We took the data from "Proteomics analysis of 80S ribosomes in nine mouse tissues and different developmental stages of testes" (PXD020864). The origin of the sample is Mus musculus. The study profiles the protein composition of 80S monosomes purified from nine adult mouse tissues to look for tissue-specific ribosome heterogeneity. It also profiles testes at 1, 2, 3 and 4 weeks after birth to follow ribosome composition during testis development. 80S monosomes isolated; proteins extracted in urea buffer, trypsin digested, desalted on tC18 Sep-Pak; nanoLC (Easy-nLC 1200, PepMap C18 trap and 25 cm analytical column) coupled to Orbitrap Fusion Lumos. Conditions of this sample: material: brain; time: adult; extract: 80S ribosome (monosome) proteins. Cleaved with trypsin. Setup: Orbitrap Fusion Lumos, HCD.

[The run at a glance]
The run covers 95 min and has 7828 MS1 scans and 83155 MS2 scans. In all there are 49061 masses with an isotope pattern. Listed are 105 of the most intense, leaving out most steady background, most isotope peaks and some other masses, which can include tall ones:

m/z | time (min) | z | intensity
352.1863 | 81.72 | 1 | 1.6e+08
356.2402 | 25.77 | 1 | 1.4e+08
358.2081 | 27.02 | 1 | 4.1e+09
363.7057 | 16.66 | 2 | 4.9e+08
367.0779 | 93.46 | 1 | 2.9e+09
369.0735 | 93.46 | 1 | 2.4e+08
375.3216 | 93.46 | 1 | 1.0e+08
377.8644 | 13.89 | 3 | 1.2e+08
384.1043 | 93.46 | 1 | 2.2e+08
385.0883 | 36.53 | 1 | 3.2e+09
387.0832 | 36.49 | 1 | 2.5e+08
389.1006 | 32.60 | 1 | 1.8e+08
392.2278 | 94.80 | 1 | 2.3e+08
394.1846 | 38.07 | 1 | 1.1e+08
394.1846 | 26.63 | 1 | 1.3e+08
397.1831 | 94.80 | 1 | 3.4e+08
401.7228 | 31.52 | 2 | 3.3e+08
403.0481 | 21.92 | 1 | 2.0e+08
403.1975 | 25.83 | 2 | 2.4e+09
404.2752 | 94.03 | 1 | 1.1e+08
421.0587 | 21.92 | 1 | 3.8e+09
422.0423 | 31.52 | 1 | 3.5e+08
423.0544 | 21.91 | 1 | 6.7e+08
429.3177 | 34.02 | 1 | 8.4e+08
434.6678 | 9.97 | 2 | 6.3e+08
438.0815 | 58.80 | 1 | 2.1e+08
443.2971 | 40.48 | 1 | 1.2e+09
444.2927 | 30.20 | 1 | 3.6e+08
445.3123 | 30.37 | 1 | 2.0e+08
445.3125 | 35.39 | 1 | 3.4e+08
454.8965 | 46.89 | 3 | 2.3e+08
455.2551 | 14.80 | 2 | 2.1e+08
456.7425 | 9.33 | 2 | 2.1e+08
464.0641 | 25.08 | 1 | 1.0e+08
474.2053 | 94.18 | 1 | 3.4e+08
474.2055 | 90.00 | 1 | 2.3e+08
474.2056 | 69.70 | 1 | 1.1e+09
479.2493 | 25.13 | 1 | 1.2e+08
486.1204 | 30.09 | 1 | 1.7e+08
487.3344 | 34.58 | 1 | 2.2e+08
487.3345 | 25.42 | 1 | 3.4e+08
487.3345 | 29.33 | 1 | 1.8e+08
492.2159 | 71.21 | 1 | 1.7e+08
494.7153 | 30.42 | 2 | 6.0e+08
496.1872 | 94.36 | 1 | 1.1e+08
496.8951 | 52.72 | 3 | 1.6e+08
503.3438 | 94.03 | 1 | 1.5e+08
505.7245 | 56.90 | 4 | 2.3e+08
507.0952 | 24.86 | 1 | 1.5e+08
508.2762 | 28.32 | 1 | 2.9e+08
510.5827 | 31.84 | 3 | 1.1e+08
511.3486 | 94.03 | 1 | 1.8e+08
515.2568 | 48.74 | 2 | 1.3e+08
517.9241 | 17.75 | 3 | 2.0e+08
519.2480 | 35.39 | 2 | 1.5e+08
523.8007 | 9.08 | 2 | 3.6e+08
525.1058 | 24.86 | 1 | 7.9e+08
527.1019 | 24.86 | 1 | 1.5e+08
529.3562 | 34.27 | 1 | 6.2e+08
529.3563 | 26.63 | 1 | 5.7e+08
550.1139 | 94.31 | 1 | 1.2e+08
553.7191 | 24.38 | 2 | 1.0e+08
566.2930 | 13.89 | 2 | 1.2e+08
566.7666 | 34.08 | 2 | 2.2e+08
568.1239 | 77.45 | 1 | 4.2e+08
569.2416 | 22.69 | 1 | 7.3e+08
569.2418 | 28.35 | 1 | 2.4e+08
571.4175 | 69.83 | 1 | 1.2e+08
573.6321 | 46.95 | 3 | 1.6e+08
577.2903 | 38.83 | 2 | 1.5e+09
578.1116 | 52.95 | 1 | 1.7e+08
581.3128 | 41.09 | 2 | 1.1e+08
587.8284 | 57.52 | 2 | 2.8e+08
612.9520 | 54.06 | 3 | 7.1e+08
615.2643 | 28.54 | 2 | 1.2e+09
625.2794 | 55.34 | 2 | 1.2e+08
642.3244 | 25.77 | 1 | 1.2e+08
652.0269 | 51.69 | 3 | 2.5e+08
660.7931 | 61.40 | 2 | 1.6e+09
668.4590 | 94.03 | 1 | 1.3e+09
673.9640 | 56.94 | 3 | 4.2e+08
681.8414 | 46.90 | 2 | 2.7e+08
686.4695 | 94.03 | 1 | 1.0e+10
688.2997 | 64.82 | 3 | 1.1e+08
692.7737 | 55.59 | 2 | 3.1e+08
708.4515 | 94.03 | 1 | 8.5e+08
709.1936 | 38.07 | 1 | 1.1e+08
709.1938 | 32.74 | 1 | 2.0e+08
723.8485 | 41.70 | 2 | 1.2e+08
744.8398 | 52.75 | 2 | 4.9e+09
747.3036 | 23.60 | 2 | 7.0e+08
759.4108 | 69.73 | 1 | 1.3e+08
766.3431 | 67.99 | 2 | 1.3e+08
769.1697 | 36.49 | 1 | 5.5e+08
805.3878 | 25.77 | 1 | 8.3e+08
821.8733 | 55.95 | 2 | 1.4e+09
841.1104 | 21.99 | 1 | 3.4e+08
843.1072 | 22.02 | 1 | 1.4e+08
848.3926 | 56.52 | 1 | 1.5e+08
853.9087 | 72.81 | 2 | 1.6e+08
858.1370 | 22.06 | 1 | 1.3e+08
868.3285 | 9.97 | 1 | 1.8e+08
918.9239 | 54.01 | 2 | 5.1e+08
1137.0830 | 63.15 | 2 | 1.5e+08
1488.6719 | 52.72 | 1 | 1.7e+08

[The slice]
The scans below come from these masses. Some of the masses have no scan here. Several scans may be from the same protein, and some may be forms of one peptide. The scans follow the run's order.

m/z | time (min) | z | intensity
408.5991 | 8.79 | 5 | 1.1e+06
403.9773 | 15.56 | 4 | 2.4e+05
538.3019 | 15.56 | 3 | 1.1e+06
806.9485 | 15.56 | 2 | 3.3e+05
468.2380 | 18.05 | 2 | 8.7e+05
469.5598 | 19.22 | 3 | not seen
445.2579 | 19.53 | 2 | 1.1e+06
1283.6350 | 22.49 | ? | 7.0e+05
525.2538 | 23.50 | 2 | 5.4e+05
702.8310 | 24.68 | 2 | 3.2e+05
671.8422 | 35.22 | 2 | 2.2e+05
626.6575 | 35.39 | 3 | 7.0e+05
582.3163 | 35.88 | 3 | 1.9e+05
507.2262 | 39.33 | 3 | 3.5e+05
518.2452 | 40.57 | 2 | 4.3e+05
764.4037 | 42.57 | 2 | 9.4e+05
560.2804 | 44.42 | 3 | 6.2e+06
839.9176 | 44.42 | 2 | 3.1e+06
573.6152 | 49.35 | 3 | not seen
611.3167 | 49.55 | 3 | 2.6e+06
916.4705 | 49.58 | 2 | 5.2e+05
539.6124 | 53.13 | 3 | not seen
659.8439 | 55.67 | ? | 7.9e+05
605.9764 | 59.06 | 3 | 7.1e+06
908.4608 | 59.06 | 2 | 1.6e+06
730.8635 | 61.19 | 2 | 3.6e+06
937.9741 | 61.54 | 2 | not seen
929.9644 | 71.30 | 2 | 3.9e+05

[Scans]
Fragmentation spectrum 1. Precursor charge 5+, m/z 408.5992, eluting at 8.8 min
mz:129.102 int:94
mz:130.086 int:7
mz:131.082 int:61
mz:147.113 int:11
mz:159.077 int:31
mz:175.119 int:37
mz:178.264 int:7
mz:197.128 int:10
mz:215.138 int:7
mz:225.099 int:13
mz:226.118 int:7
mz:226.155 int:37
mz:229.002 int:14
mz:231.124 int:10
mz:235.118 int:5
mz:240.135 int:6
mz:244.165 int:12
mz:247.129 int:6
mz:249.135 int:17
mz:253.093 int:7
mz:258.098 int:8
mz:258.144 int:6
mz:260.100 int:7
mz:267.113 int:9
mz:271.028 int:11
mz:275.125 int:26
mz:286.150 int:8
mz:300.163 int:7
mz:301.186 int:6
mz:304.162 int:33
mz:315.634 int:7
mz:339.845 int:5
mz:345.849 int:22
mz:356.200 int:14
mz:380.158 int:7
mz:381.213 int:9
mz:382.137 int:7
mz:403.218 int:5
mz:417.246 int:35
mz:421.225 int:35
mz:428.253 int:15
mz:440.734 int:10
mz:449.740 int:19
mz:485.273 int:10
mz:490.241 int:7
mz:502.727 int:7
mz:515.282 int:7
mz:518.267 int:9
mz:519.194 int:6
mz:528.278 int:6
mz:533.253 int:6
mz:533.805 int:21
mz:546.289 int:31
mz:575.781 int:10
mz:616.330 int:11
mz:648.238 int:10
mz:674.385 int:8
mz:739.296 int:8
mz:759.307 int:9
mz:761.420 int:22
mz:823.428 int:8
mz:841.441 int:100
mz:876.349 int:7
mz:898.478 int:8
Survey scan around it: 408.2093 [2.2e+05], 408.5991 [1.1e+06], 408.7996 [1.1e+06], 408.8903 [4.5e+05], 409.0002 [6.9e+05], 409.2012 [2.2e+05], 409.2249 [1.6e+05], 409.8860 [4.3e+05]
Matched peaks:
- 175.119: y1
- 249.135: b2-17
- 286.150: y2-18
- 300.163: y7^3
- 304.162: y2
- 315.634: b5-17^2
- 345.849: y8^3
- 380.158: b6-17^2
- 381.213: y6^2
- 382.137: internal HED
- 403.218: b3
- 417.246: y3
- 440.734: y7-18^2
- 449.740: y7^2
- 502.727: b8^2
- 518.267: y8^2
- 519.194: internal HHED
- 528.278: y4-18
- 546.289: y4
- 575.781: y9^2
- 674.385: y5
- 759.307: b6-17
- 761.420: y6
- 898.478: y7
Leading candidate: KHHEDEIDHHSKEIER (prob. 0.99)

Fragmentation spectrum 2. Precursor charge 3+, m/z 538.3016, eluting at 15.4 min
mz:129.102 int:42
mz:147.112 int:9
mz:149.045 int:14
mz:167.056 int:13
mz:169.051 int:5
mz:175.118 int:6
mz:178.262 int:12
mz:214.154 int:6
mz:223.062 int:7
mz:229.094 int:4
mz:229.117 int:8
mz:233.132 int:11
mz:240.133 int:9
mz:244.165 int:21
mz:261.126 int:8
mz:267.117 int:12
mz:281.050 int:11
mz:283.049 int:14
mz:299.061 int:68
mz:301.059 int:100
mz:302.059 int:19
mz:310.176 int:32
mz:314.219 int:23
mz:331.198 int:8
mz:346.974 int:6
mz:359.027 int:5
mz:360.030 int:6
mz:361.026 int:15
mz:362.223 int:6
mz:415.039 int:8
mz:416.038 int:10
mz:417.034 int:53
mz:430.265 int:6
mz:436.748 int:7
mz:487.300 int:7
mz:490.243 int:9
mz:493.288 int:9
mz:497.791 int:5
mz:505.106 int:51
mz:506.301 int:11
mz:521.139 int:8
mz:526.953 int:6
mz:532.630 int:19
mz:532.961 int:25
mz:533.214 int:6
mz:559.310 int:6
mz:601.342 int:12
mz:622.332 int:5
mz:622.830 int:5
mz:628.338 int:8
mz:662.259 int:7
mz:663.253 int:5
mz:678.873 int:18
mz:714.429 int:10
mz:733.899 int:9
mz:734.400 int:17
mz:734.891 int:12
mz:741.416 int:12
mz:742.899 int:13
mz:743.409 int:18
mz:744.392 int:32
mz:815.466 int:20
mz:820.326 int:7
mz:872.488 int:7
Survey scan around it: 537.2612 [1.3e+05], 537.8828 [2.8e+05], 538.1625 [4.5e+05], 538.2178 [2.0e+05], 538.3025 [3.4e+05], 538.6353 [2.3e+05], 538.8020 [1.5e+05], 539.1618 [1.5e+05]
Matched peaks:
- 129.102: y1-18
- 147.112: y1
- 240.133: b2-17
- 244.165: y2
- 331.198: y3
- 430.265: y4
- 436.748: y8^2
- 493.288: y9^2
- 532.630: prec-17^3
- 532.961: prec-17^3 iso1
- 559.310: y5
- 622.332: y11^2
- 622.830: y11^2 iso1
- 628.338: b5
- 678.873: y12^2
- 733.899: b13^2
- 734.400: y13-17^2
- 741.416: b6
- 742.899: y13^2
- 744.392: y7
- 872.488: y8
Leading candidate: KQIEELKGQEVSPK (prob. 0.99)

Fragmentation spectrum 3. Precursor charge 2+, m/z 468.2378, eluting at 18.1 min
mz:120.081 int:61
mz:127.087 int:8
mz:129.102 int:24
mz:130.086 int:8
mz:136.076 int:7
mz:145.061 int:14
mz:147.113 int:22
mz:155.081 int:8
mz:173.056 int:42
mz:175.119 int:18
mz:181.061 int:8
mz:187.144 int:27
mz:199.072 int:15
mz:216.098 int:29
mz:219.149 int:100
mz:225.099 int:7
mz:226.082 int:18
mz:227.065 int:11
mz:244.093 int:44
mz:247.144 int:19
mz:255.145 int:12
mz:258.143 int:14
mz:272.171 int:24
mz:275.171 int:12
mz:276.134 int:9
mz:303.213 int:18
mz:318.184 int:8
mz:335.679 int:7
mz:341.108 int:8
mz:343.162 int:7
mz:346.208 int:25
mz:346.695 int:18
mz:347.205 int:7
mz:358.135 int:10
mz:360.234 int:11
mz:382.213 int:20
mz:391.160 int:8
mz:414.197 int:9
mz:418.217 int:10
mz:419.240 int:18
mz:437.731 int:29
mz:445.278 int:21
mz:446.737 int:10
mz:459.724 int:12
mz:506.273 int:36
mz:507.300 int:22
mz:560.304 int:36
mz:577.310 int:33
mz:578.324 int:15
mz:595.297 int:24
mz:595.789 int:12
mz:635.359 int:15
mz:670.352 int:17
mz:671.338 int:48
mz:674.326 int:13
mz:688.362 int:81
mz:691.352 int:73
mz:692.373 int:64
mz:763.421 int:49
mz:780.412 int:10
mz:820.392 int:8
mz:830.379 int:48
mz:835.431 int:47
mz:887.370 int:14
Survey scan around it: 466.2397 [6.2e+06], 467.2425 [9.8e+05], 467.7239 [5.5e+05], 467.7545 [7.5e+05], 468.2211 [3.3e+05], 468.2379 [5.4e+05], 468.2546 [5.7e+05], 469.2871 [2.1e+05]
Matched peaks:
- 120.081: imm F
- 145.061: a1
- 173.056: b1
- 175.119: y1
- 216.098: a2
- 226.082: b2-18
- 244.093: b2
- 276.134: internal GAF
- 303.213: y2
- 318.184: y6^2
- 346.695: y7^2
- 358.135: b4
- 360.234: y3
- 382.213: y8^2
- 459.724: prec-17^2
- 507.300: y4
- 635.359: y6
- 763.421: y8
Leading candidate: (carb)-EAGGAFGKR (prob. 0.90)

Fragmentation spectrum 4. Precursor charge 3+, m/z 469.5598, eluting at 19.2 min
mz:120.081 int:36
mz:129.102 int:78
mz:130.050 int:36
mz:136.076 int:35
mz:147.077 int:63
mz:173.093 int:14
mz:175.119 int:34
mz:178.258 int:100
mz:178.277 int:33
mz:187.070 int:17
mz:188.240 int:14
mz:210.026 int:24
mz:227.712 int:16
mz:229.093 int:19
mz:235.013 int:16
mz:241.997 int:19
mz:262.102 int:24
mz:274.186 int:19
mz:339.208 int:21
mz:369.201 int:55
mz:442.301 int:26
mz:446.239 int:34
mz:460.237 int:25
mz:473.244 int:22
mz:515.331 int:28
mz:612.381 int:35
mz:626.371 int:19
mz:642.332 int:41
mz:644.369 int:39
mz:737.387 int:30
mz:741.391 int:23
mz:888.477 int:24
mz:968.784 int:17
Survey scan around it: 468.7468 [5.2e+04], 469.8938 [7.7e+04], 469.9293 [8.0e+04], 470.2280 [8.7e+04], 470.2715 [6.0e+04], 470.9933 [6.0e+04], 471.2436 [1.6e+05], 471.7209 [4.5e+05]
Matched peaks:
- 120.081: imm F
- 130.050: y1-17
- 147.077: y1
- 262.102: y2
- 473.244: b8^2
- 642.332: b5
- 741.391: b6
- 888.477: b7
Leading candidate: RKQNDVFGEADQ (prob. 0.99)

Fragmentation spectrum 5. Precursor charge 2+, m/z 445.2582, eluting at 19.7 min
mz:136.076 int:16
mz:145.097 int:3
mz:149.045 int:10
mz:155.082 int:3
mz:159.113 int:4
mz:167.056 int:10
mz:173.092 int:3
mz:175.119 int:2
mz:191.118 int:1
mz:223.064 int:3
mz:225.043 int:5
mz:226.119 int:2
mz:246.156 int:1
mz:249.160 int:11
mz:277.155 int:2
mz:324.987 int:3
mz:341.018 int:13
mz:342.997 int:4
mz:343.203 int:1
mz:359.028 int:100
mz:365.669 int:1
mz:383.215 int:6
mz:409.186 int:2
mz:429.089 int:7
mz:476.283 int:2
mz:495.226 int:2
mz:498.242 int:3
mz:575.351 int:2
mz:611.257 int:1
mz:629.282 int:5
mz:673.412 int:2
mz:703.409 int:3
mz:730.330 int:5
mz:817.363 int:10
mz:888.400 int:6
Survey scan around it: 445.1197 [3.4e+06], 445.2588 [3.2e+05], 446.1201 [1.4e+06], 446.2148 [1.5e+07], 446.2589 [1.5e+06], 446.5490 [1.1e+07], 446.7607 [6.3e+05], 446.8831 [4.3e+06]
Matched peaks:
- 159.113: a2
- 175.119: y1
- 343.203: y6-18^2
- 476.283: y4
- 575.351: y5
- 703.409: y6
Leading candidate: SVQVSTLR (prob. 0.80)
Likely interfering peptide: YLATASTMDHAR (3+, m/z 446.22): y2 246.156, b2 277.155, y3 383.215, y4 498.242, y5 629.282, y6 730.330, y7 817.363, y8 888.400

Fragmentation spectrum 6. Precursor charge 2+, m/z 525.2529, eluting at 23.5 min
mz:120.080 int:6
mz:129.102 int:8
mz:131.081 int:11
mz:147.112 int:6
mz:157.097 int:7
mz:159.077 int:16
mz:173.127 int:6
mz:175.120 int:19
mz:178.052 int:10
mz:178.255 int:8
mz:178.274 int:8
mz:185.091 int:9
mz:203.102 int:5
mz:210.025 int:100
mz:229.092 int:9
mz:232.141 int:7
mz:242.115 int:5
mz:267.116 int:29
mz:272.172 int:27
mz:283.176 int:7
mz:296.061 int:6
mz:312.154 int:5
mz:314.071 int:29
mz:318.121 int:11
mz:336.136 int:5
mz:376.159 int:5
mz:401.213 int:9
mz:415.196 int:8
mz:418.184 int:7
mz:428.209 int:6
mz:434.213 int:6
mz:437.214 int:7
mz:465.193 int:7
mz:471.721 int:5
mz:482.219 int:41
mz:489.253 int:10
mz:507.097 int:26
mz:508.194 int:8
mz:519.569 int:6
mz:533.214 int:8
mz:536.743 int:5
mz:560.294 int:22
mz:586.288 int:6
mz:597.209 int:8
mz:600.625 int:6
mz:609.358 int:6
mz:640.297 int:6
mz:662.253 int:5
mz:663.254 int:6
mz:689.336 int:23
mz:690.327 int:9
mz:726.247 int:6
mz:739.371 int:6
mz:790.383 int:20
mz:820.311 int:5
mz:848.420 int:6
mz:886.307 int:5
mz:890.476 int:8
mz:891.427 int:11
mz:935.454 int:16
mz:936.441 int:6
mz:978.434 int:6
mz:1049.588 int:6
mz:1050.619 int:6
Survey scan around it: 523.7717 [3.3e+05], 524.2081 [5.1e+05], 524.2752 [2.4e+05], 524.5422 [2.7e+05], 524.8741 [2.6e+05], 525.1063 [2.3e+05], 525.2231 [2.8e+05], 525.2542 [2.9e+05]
Matched peaks:
- 131.081: a2
- 159.077: b2
- 175.120: y1
- 232.141: y2
- 242.115: b3-18
- 437.214: y8-18^2
- 489.253: y4
- 560.294: y5
- 689.336: y6
- 790.383: y7
- 891.427: y8
Leading candidate: ASTTEAAWGR (prob. 0.99)

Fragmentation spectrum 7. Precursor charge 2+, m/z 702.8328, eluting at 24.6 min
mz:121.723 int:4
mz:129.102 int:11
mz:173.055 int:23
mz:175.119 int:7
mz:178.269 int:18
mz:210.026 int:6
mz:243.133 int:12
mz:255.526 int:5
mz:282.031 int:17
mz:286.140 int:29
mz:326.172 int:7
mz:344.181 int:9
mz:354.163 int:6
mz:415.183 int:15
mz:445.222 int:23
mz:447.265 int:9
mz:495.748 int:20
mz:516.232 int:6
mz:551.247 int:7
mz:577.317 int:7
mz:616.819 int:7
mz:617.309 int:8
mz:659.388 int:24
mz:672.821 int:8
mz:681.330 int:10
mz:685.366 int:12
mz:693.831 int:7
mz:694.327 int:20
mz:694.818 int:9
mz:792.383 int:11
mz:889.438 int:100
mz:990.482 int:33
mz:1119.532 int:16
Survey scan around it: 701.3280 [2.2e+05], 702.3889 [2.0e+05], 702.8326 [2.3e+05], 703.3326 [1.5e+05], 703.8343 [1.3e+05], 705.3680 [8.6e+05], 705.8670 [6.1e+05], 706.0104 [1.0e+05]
Matched peaks: no assignments
Leading candidate: no reliable match

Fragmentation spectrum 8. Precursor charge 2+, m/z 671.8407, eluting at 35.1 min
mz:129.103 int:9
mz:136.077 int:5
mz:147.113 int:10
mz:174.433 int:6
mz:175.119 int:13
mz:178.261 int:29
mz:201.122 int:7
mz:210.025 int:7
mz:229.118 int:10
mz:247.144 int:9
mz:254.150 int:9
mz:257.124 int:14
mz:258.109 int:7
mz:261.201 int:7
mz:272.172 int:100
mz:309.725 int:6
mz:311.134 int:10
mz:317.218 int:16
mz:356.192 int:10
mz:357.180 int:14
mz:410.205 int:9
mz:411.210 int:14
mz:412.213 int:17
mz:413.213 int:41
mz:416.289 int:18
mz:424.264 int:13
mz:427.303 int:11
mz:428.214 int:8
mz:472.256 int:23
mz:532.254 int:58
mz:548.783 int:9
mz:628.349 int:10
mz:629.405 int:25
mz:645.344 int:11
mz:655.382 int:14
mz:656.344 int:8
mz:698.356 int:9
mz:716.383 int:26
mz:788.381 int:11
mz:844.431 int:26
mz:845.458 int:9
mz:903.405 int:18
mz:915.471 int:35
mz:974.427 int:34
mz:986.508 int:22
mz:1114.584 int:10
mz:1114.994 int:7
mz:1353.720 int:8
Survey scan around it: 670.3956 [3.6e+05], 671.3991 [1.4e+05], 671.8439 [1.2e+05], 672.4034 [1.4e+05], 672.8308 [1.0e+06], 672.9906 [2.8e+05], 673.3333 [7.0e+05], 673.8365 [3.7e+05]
Matched peaks:
- 175.119: y1
- 201.122: a2
- 229.118: b2
- 357.180: b3
- 410.205: b4-18
- 428.214: b4
- 532.254: y4
- 548.783: y10-18^2
- 645.344: y5
- 698.356: b7
- 716.383: y6
- 844.431: y7
- 915.471: y8
- 986.508: y9
- 1114.584: y10
Leading candidate: VEQAAQAIPMER (prob. 0.99)

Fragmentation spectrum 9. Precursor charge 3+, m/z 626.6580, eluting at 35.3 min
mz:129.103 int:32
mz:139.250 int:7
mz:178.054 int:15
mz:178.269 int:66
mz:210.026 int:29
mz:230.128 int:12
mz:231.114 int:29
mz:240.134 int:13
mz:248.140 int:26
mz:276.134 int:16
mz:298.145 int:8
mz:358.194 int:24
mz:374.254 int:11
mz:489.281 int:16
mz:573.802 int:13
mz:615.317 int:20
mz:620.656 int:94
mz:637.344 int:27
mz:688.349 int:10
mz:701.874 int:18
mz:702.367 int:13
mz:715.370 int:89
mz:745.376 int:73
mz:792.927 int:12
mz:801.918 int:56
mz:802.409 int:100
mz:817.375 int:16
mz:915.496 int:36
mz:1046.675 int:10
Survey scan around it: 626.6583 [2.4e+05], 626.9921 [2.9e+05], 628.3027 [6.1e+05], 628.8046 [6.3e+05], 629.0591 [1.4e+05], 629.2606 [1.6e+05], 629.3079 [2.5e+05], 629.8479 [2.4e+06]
Matched peaks:
- 129.103: y1-18
- 248.140: a2
- 276.134: b2
- 358.194: y6^2
- 374.254: y3
- 489.281: y4
- 573.802: b10-17^2
- 620.656: prec-18^3
- 637.344: y11^2
- 701.874: y12^2
- 715.370: y6
- 745.376: y13^2
- 792.927: y14-18^2
- 801.918: y14^2
- 802.409: y7
- 817.375: b7-18
- 915.496: y8
Leading candidate: QFLSETEKLSPEDRAK (prob. 0.99)

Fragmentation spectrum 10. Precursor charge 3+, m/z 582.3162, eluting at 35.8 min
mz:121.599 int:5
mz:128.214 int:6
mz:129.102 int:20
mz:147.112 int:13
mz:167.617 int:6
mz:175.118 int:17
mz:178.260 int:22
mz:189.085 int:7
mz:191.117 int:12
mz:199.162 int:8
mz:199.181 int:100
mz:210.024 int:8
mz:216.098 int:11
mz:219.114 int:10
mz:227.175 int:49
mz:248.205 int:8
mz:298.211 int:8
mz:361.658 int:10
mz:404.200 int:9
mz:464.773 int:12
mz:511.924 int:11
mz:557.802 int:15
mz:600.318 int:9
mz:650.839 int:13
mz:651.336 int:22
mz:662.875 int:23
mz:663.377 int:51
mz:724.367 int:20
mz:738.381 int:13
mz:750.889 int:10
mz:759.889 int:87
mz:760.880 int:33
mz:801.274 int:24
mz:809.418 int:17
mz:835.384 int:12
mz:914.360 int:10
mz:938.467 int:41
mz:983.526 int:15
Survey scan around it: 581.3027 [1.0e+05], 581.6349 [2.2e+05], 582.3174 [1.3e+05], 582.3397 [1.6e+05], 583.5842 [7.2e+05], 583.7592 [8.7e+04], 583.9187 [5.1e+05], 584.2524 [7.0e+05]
Matched peaks:
- 129.102: y1-18
- 147.112: y1
- 189.085: internal TS
- 191.117: internal AF-28
- 199.181: a2
- 219.114: internal AF
- 227.175: b2
- 298.211: b3
- 600.318: y10^2
- 650.839: y11^2
- 724.367: y12^2
- 750.889: y13-18^2
- 759.889: y13^2
- 983.526: y8
Leading candidate: LIAFTSEHSHFSLKK (prob. 0.90)

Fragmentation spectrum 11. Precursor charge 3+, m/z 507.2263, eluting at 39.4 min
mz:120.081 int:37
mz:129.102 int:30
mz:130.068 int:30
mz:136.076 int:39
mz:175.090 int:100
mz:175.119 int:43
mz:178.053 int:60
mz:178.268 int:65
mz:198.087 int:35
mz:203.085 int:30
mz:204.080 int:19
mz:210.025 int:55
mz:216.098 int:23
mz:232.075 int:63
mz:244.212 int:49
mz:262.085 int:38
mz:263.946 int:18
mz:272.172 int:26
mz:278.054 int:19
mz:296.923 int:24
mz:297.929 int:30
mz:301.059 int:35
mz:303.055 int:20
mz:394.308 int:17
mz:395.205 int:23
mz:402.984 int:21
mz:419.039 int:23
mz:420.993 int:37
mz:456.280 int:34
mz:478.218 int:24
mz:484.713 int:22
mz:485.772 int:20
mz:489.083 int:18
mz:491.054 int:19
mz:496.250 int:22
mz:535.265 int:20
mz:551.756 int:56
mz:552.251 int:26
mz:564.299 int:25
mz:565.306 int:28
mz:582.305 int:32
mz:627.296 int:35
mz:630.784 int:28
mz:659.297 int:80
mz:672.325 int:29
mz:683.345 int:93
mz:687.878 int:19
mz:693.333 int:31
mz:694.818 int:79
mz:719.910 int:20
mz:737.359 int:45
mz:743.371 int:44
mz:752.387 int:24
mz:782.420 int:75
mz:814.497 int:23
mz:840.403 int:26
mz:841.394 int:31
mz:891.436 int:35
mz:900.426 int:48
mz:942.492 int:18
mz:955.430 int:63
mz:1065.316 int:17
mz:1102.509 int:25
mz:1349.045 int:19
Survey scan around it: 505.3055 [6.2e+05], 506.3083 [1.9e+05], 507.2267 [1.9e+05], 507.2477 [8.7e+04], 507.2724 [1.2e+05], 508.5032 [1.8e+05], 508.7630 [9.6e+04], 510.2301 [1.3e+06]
Matched peaks:
- 120.081: imm F
- 175.090: a2
- 175.119: y1
- 198.087: internal AGS-18
- 203.085: b2
- 216.098: internal AGS
- 478.218: y7^2
- 551.756: y8^2
- 564.299: y4
- 627.296: y11-64^2
- 630.784: y10^2
- 659.297: y11^2
- 693.333: y5
- 694.818: y12^2
- 840.403: y6
- 891.436: y7-64
- 955.430: y7
- 1102.509: y8
Leading candidate: MAGSAFDFENM(ox)KR (prob. 0.99)

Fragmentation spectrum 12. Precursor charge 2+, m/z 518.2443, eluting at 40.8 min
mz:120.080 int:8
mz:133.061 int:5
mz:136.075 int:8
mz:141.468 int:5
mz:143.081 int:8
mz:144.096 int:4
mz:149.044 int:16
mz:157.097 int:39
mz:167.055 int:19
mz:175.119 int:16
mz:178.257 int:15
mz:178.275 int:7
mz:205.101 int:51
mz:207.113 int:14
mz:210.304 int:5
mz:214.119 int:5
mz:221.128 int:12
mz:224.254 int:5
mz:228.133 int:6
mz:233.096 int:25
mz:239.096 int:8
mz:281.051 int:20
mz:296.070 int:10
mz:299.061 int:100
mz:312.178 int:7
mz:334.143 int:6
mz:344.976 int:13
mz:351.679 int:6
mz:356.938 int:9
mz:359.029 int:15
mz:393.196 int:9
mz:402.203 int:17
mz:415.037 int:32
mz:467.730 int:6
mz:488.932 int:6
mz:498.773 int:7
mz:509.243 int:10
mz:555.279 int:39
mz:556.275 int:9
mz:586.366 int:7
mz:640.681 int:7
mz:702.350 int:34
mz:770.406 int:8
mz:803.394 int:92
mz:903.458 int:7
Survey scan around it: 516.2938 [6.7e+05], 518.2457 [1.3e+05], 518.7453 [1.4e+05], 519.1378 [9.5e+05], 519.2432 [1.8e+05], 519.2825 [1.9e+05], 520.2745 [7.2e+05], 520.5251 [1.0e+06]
Matched peaks:
- 120.080: imm F
- 175.119: y1
- 205.101: a2
- 233.096: b2
- 312.178: y2
- 334.143: b3
- 351.679: y5^2
- 393.196: y6-18^2
- 402.203: y6^2
- 509.243: prec-18^2
- 555.279: y4
- 702.350: y5
- 803.394: y6
Leading candidate: TMTFGWHR (prob. 0.99)

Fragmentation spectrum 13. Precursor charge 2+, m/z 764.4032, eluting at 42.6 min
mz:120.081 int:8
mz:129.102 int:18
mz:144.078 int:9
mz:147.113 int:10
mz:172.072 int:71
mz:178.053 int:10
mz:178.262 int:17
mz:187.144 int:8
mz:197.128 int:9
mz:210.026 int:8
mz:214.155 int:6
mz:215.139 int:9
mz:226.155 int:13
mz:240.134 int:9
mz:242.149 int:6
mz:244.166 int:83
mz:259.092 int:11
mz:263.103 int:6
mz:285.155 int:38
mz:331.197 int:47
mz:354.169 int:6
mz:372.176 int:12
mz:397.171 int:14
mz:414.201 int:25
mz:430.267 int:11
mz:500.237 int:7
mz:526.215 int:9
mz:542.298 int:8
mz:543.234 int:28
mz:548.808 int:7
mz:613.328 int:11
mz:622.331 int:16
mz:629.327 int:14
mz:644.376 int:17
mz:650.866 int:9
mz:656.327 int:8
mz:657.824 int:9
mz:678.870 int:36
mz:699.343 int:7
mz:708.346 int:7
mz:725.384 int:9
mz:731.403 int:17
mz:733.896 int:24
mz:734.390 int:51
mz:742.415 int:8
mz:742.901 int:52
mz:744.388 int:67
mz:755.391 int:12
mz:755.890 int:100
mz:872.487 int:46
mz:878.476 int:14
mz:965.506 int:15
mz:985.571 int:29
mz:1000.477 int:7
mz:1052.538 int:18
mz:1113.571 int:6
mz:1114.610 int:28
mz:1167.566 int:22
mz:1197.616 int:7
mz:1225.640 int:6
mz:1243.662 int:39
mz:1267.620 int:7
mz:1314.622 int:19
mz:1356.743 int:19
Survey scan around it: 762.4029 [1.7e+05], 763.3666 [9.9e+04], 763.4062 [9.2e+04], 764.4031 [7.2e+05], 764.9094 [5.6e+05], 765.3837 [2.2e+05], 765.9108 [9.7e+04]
Relative to scan 2, this peptide measures about 85.09 Da lighter. Shared peaks include that scan's y1, y2, y3, y4, y7, y8, y11^2 and y12^2. Shifted by that mass: that scan's b5 to 543.234 (b4 here), b6 to 656.327 (b5 here).
Matched peaks:
- 129.102: y1-18
- 144.078: a1
- 147.113: y1
- 172.072: b1
- 226.155: y2-18
- 244.166: y2
- 259.092: internal EE
- 285.155: b2
- 331.197: y3
- 354.169: internal IEE-18
- 372.176: internal IEE
- 397.171: b3-17
- 414.201: b3
- 430.267: y4
- 526.215: b4-17
- 543.234: b4
- 548.808: y10-18^2
- 613.328: y11-18^2
- 622.331: y11^2
- 656.327: b5
- 678.870: y12^2
- 744.388: y7
- 755.391: prec-18^2
- 755.890: prec-17^2
- 872.487: y8
- 985.571: y9
- 1114.610: y10
- 1197.616: b10
- 1225.640: y11-18
- 1243.662: y11
- 1267.620: b11-17
- 1356.743: y12
Leading candidate: (carb)-QIEELKGQEVSPK (prob. 0.85)

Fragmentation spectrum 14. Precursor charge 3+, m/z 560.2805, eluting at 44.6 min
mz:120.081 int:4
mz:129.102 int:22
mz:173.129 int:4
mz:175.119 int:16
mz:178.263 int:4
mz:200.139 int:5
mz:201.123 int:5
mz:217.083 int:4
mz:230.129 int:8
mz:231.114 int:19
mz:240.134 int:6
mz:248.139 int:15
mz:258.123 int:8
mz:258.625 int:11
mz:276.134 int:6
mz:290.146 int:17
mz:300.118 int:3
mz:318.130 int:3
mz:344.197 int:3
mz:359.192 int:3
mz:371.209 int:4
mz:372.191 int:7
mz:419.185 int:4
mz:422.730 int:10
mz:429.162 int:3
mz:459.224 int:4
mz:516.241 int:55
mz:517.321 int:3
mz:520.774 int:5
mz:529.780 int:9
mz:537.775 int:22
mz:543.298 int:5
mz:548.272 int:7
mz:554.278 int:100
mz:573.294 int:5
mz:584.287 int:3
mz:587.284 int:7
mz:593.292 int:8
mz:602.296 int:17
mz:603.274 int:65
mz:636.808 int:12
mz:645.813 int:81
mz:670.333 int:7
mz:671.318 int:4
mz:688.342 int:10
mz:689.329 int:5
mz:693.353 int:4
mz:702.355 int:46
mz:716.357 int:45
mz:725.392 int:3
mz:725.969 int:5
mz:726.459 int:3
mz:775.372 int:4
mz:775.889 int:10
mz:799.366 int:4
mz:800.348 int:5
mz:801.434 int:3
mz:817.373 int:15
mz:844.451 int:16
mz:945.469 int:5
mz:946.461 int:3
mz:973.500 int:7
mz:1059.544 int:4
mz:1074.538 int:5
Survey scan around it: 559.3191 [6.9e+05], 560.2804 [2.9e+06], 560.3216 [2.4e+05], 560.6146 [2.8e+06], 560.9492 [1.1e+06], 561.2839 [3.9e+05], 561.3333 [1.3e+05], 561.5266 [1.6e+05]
Relative to scan 9, the neutral mass is about 199.13 Da lighter. The peaks in common include that scan's b2. Moved by the same mass, divided by the ion's charge: scan 9's y3 to 175.119 (y1 here), y4 to 290.146 (y2 here), y6 to 516.241 (y4 here), y6^2 to 258.625 (y4^2 here), y7 to 603.274 (y5 here).
Matched peaks:
- 120.081: imm F
- 173.129: internal LS-28
- 175.119: y1
- 201.123: internal LS
- 217.083: internal SE
- 248.139: a2
- 258.123: b2-18
- 258.625: y4^2
- 276.134: b2
- 290.146: y2
- 300.118: internal SET-18
- 318.130: internal SET
- 359.192: internal TEK
- 371.209: b3-18
- 372.191: b3-17
- 419.185: y3
- 422.730: y7^2
- 429.162: internal SPED
- 459.224: b4-17
- 516.241: y4
- 529.780: b9-18^2
- 537.775: y9^2
- 554.278: prec-18^3
- 573.294: b10-18^2
- 587.284: b5-18
- 593.292: y10-18^2
- 602.296: y10^2
- 603.274: y5
- 636.808: y11-18^2
- 645.813: y11^2
- 693.353: y12-18^2
- 702.355: y12^2
- 716.357: y6
- 775.889: y13^2
- 817.373: b7-18
- 844.451: y7
- 945.469: b8-18
- 946.461: b8-17
- 973.500: y8
- 1059.544: b9-17
- 1074.538: y9
Leading candidate: QFLSETEKLSPEDR (prob. 0.99)

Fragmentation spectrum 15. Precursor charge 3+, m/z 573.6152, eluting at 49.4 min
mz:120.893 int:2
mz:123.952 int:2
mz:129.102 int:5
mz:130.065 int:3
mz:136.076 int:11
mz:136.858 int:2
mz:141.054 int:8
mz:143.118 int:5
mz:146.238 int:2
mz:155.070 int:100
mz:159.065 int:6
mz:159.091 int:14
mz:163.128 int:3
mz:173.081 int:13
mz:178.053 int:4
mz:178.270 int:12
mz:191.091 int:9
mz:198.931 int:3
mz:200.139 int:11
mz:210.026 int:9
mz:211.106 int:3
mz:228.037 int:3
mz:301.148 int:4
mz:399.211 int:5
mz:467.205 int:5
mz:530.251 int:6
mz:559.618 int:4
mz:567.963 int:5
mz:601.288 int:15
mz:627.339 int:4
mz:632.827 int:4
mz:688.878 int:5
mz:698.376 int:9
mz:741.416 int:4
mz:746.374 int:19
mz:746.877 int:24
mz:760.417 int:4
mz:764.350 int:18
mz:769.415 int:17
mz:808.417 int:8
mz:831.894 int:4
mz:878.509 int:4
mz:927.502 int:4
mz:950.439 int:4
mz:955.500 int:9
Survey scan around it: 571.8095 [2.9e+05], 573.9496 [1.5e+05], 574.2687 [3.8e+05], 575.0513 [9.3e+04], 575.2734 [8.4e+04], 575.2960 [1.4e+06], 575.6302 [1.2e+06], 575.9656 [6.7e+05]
Matched peaks:
- 136.076: imm Y
- 159.091: imm W
- 301.148: y5^2
- 399.211: y3
- 467.205: y7-17^2
- 530.251: y4
- 601.288: y5
- 627.339: b5
- 698.376: b6
- 741.416: a7
- 764.350: y6
- 769.415: b7
- 927.502: a8
- 950.439: y7
- 955.500: b8
Leading candidate: RVQWGAAWYAMHSR (prob. 0.99)

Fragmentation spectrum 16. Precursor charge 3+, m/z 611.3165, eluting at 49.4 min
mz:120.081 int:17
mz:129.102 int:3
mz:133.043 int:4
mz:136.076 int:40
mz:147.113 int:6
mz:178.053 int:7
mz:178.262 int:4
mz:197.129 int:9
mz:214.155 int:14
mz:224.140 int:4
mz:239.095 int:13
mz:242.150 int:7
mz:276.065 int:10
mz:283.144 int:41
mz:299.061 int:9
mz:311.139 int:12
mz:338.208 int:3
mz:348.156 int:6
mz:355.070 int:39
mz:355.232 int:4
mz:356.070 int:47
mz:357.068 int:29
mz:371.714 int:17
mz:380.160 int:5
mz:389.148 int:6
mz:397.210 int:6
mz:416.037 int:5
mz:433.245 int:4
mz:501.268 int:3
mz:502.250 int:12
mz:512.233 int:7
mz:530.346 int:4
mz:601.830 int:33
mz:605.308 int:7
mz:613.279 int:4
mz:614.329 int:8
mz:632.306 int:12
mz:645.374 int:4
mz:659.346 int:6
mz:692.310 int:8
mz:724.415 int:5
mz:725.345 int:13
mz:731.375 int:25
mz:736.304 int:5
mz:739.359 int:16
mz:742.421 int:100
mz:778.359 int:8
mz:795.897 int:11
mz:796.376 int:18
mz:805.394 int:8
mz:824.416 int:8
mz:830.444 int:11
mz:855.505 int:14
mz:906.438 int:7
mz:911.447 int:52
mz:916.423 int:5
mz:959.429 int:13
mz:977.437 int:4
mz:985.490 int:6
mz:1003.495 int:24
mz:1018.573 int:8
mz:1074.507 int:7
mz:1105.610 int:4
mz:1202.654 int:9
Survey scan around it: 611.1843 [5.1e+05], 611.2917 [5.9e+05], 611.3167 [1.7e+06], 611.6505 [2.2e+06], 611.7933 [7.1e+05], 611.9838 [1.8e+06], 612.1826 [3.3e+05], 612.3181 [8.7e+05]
Matched peaks:
- 129.102: y1-18
- 133.043: imm C(cam)
- 136.076: imm Y
- 147.113: y1
- 214.155: a2
- 224.140: b2-18
- 242.150: b2
- 276.065: internal C(cam)D
- 338.208: b3-17
- 348.156: internal PSY
- 355.232: b3
- 371.714: y6^2
- 389.148: internal IC(cam)D
- 501.268: y8-17^2
- 530.346: y4
- 601.830: y10^2
- 605.308: prec-18^3
- 645.374: y5
- 659.346: y11^2
- 724.415: y6-18
- 739.359: y12^2
- 742.421: y6
- 795.897: y13^2
- 796.376: b7-18
- 855.505: y7
- 959.429: b8-18
- 977.437: b8
- 1018.573: y8
- 1105.610: y9
- 1202.654: y10
Leading candidate: QLIC(cam)DPSYIPDRVQK (prob. 0.99)
Likely interfering peptide: FYSVNVDYSK (2+, m/z 611.29): b2 311.139, y3 397.210, y4 512.233, y6 725.345, y7 824.416, y8 911.447, y9 1074.507

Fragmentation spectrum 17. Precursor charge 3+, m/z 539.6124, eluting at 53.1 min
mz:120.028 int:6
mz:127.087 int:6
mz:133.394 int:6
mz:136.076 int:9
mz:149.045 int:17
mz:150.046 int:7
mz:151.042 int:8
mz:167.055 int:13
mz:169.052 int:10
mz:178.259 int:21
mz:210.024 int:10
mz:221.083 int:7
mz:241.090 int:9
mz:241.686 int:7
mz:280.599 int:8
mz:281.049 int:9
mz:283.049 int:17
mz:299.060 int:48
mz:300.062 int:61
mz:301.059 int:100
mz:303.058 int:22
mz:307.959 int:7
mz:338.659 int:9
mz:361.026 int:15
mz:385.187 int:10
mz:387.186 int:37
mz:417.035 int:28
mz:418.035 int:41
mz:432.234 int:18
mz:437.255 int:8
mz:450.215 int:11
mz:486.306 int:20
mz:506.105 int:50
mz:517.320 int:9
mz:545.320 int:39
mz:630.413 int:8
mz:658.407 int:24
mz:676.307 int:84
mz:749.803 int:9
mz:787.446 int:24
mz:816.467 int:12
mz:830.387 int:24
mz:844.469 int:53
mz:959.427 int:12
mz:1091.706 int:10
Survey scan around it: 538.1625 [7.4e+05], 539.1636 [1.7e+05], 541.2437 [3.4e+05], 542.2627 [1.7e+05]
Matched peaks:
- 338.659: y6^2
- 387.186: y7^2
- 432.234: b3
- 450.215: y4
- 545.320: b4
- 630.413: a5
- 658.407: b5
- 676.307: y6
- 787.446: b6
- 830.387: y8
- 844.469: b7
- 959.427: y9
Leading candidate: RFQILEGPPESMGR (prob. 0.99)

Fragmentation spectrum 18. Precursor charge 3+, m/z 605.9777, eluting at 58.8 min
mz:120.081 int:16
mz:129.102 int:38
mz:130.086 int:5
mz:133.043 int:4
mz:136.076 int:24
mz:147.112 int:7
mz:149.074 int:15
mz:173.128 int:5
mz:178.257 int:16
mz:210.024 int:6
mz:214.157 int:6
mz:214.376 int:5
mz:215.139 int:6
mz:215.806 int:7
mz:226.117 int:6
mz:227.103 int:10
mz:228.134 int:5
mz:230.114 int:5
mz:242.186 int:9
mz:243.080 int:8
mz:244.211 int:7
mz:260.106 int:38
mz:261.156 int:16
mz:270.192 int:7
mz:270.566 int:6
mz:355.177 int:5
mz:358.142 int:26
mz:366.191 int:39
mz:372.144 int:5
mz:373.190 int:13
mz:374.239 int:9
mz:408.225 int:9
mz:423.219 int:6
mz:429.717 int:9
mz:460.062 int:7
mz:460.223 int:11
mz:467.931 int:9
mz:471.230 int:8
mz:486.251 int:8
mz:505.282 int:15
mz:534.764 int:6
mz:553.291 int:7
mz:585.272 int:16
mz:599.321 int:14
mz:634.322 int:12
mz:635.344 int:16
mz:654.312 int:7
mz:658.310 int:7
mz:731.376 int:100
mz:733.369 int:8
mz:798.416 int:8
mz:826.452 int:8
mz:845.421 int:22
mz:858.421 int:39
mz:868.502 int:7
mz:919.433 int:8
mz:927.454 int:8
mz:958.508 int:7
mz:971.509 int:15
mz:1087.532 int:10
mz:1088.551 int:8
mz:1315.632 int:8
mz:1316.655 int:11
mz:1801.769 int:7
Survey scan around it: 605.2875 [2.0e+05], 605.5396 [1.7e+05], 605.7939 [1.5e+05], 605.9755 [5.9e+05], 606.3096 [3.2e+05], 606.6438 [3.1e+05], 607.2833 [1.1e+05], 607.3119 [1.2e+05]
Matched peaks:
- 129.102: y1-18
- 130.086: y1-17
- 147.112: y1
- 227.103: internal PE
- 228.134: internal IN
- 242.186: internal LK
- 243.080: b2-17
- 260.106: b2
- 261.156: y2
- 355.177: b3-18
- 358.142: internal PME
- 366.191: y6^2
- 373.190: b3
- 374.239: y3
- 423.219: y7^2
- 429.717: b7^2
- 471.230: internal PMEI
- 486.251: b8^2
- 505.282: y4
- 534.764: b9-17^2
- 585.272: internal PMEIN
- 634.322: y5
- 731.376: y6
- 845.421: y7
- 858.421: b7
- 958.508: y8
- 971.509: b8
- 1087.532: y9
- 1315.632: y11
Leading candidate: MQLKPMEINPEMLNK (prob. 0.99)

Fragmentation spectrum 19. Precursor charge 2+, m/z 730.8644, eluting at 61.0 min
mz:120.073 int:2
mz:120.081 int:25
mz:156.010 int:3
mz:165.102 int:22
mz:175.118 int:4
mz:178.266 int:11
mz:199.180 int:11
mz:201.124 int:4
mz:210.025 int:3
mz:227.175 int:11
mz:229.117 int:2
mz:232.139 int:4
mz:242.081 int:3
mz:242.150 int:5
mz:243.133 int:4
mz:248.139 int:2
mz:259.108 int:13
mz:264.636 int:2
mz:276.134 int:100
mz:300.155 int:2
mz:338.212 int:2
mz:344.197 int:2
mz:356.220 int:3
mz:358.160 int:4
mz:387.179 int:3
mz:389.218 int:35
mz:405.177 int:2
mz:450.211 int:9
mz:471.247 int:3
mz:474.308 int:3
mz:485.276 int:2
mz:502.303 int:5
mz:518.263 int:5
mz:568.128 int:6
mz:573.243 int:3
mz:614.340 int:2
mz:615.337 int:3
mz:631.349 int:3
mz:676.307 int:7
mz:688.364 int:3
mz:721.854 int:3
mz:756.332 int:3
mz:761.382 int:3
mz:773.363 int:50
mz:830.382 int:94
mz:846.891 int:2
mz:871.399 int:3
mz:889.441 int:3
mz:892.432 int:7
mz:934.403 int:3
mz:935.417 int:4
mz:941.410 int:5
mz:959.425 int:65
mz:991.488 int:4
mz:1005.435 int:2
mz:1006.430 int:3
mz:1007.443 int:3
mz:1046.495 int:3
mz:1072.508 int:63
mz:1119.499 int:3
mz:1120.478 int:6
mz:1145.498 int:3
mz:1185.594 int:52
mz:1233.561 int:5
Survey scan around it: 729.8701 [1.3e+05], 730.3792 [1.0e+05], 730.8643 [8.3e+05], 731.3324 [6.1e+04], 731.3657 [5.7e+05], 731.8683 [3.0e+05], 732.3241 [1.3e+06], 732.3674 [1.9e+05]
Compared with scan 17, the neutral mass is about 156.10 Da lighter. The peaks in common include scan 17's y4, y6, y7^2, y8 and y9. Moved by the same mass: that scan's b3 to 276.134 (b2 here), b4 to 389.218 (b3 here), b5 to 502.303 (b4 here), b6 to 631.349 (b5 here), b7 to 688.364 (b6 here).
Matched peaks:
- 120.081: imm F
- 175.118: y1
- 199.180: internal IL-28
- 227.175: internal IL
- 232.139: y2
- 242.150: internal QI
- 243.133: internal LE
- 248.139: a2
- 259.108: b2-17
- 276.134: b2
- 300.155: internal LEG
- 356.220: internal ILE
- 387.179: y7^2
- 389.218: b3
- 450.211: y4
- 474.308: a4
- 485.276: b4-17
- 502.303: b4
- 631.349: b5
- 676.307: y6
- 688.364: b6
- 721.854: prec-18^2
- 756.332: y7-17
- 773.363: y7
- 830.382: y8
- 941.410: y9-18
- 959.425: y9
- 1072.508: y10
- 1185.594: y11
Leading candidate: FQILEGPPESMGR (prob. 0.99)

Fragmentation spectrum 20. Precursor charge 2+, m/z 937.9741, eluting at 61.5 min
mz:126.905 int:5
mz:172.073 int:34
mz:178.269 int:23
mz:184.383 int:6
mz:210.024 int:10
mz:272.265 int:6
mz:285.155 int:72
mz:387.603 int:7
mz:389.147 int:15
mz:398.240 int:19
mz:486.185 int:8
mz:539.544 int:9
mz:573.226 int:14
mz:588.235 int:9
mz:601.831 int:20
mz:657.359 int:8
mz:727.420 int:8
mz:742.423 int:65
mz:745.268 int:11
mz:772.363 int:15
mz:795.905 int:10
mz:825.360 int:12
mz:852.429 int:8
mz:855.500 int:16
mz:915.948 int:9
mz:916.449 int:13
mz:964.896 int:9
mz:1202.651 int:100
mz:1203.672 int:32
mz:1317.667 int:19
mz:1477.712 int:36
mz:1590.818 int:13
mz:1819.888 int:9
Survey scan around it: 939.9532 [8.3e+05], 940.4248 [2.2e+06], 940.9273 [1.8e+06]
Compared with scan 16, this peptide measures about 43.01 Da heavier. Recurring here: scan 16's y6, y7, y10, y10^2 and y13^2. Shifted by that mass: scan 16's b2 to 285.155, b3 to 398.240.
Matched peaks:
- 172.073: b1
- 285.155: b2
- 389.147: internal IC(cam)D
- 398.240: b3
- 601.831: y10^2
- 742.423: y6
- 795.905: y13^2
- 852.429: y14^2
- 855.500: y7
- 1202.651: y10
- 1317.667: y11
- 1477.712: y12
- 1590.818: y13
Leading candidate: (carb)-QLIC(cam)DPSYIPDRVQK (prob. 0.90)

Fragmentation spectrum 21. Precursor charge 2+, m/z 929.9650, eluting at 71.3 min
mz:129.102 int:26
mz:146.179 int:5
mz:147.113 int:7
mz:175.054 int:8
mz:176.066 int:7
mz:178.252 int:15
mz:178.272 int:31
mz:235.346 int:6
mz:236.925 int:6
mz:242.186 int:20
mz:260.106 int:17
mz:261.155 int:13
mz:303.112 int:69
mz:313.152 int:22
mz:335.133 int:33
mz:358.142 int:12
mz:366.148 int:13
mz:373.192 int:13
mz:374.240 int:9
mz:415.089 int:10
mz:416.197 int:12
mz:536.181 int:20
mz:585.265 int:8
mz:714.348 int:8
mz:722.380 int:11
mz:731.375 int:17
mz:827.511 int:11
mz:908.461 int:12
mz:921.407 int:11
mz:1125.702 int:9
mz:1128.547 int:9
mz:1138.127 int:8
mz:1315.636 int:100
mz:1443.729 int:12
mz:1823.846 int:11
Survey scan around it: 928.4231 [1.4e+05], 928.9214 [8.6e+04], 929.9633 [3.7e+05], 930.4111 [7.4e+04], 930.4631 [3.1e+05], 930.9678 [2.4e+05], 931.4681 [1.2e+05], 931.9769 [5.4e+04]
Relative to scan 18, this peptide measures about 43.00 Da heavier. Shared peaks include scan 18's y1, y2, y3, y6 and y11. Moved by the same mass: scan 18's b2 to 303.112, b3 to 416.197.
Matched peaks:
- 129.102: y1-18
- 147.113: y1
- 175.054: b1
- 242.186: internal LK
- 261.155: y2
- 303.112: b2
- 358.142: internal PME
- 374.240: y3
- 416.197: b3
- 714.348: y6-17
- 731.375: y6
- 1128.547: b9
- 1315.636: y11
- 1443.729: y12
Leading candidate: (carb)-MQLKPMEINPEMLNK (prob. 0.85)

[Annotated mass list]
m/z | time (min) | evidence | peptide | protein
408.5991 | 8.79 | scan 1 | KHHEDEIDHHSKEIER | Atp5if1
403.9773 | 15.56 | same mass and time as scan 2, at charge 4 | KQIEELKGQEVSPK | Uchl1
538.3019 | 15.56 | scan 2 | KQIEELKGQEVSPK | Uchl1
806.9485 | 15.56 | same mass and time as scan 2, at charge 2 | KQIEELKGQEVSPK | Uchl1
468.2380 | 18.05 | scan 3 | (carb)-EAGGAFGKR | Atp5if1
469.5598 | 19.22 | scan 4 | RKQNDVFGEADQ | Gdi1
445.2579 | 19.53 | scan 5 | SVQVSTLR (uncertain) | Arpc1a, if the peptide is right
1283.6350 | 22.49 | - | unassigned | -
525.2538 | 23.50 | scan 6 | ASTTEAAWGR | Slc2a13
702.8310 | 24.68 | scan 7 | unassigned | -
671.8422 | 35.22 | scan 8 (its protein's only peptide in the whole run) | VEQAAQAIPMER | Aplp1 (rests on one peptide)
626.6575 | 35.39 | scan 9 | QFLSETEKLSPEDRAK | Uchl1
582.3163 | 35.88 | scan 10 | LIAFTSEHSHFSLKK | Gad2
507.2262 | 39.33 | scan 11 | MAGSAFDFENM(ox)KR | Gdi1
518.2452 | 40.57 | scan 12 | TMTFGWHR | Slc30a3
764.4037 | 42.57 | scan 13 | (carb)-QIEELKGQEVSPK | Uchl1
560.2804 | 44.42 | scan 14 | QFLSETEKLSPEDR | Uchl1
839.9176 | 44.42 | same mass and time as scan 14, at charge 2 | QFLSETEKLSPEDR | Uchl1
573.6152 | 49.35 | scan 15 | RVQWGAAWYAMHSR | Slc7a14
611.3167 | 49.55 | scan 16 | QLIC(cam)DPSYIPDRVQK | Gdi1
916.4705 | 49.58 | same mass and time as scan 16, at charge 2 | QLIC(cam)DPSYIPDRVQK | Gdi1
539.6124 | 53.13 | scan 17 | RFQILEGPPESMGR | Gdi1
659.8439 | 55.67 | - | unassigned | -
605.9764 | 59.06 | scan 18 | MQLKPMEINPEMLNK | Uchl1
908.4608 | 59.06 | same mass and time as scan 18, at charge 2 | MQLKPMEINPEMLNK | Uchl1
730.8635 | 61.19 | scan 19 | FQILEGPPESMGR | Gdi1
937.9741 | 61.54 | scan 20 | (carb)-QLIC(cam)DPSYIPDRVQK | Gdi1
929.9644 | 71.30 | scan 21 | (carb)-MQLKPMEINPEMLNK | Uchl1

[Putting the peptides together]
- Scans 1 and 3: 2 peptides of ATPase inhibitor, mitochondrial (Atp5if1, O35143). These scans cover residues 42-50 and 72-87 of its 106 residues.
- Scans 2, 9, 13, 14, 18 and 21: 5 peptides of Ubiquitin carboxyl-terminal hydrolase isozyme L1 (Uchl1, Q9R0P9). These scans cover residues 1-15, 65-78 and 116-131 of its 223 residues.
- Scans 4, 11, 16, 17, 19 and 20: 5 peptides of Rab GDP dissociation inhibitor alpha (Gdi1, P50396). These scans cover residues 55-68, 279-293 and 424-447 of its 447 residues.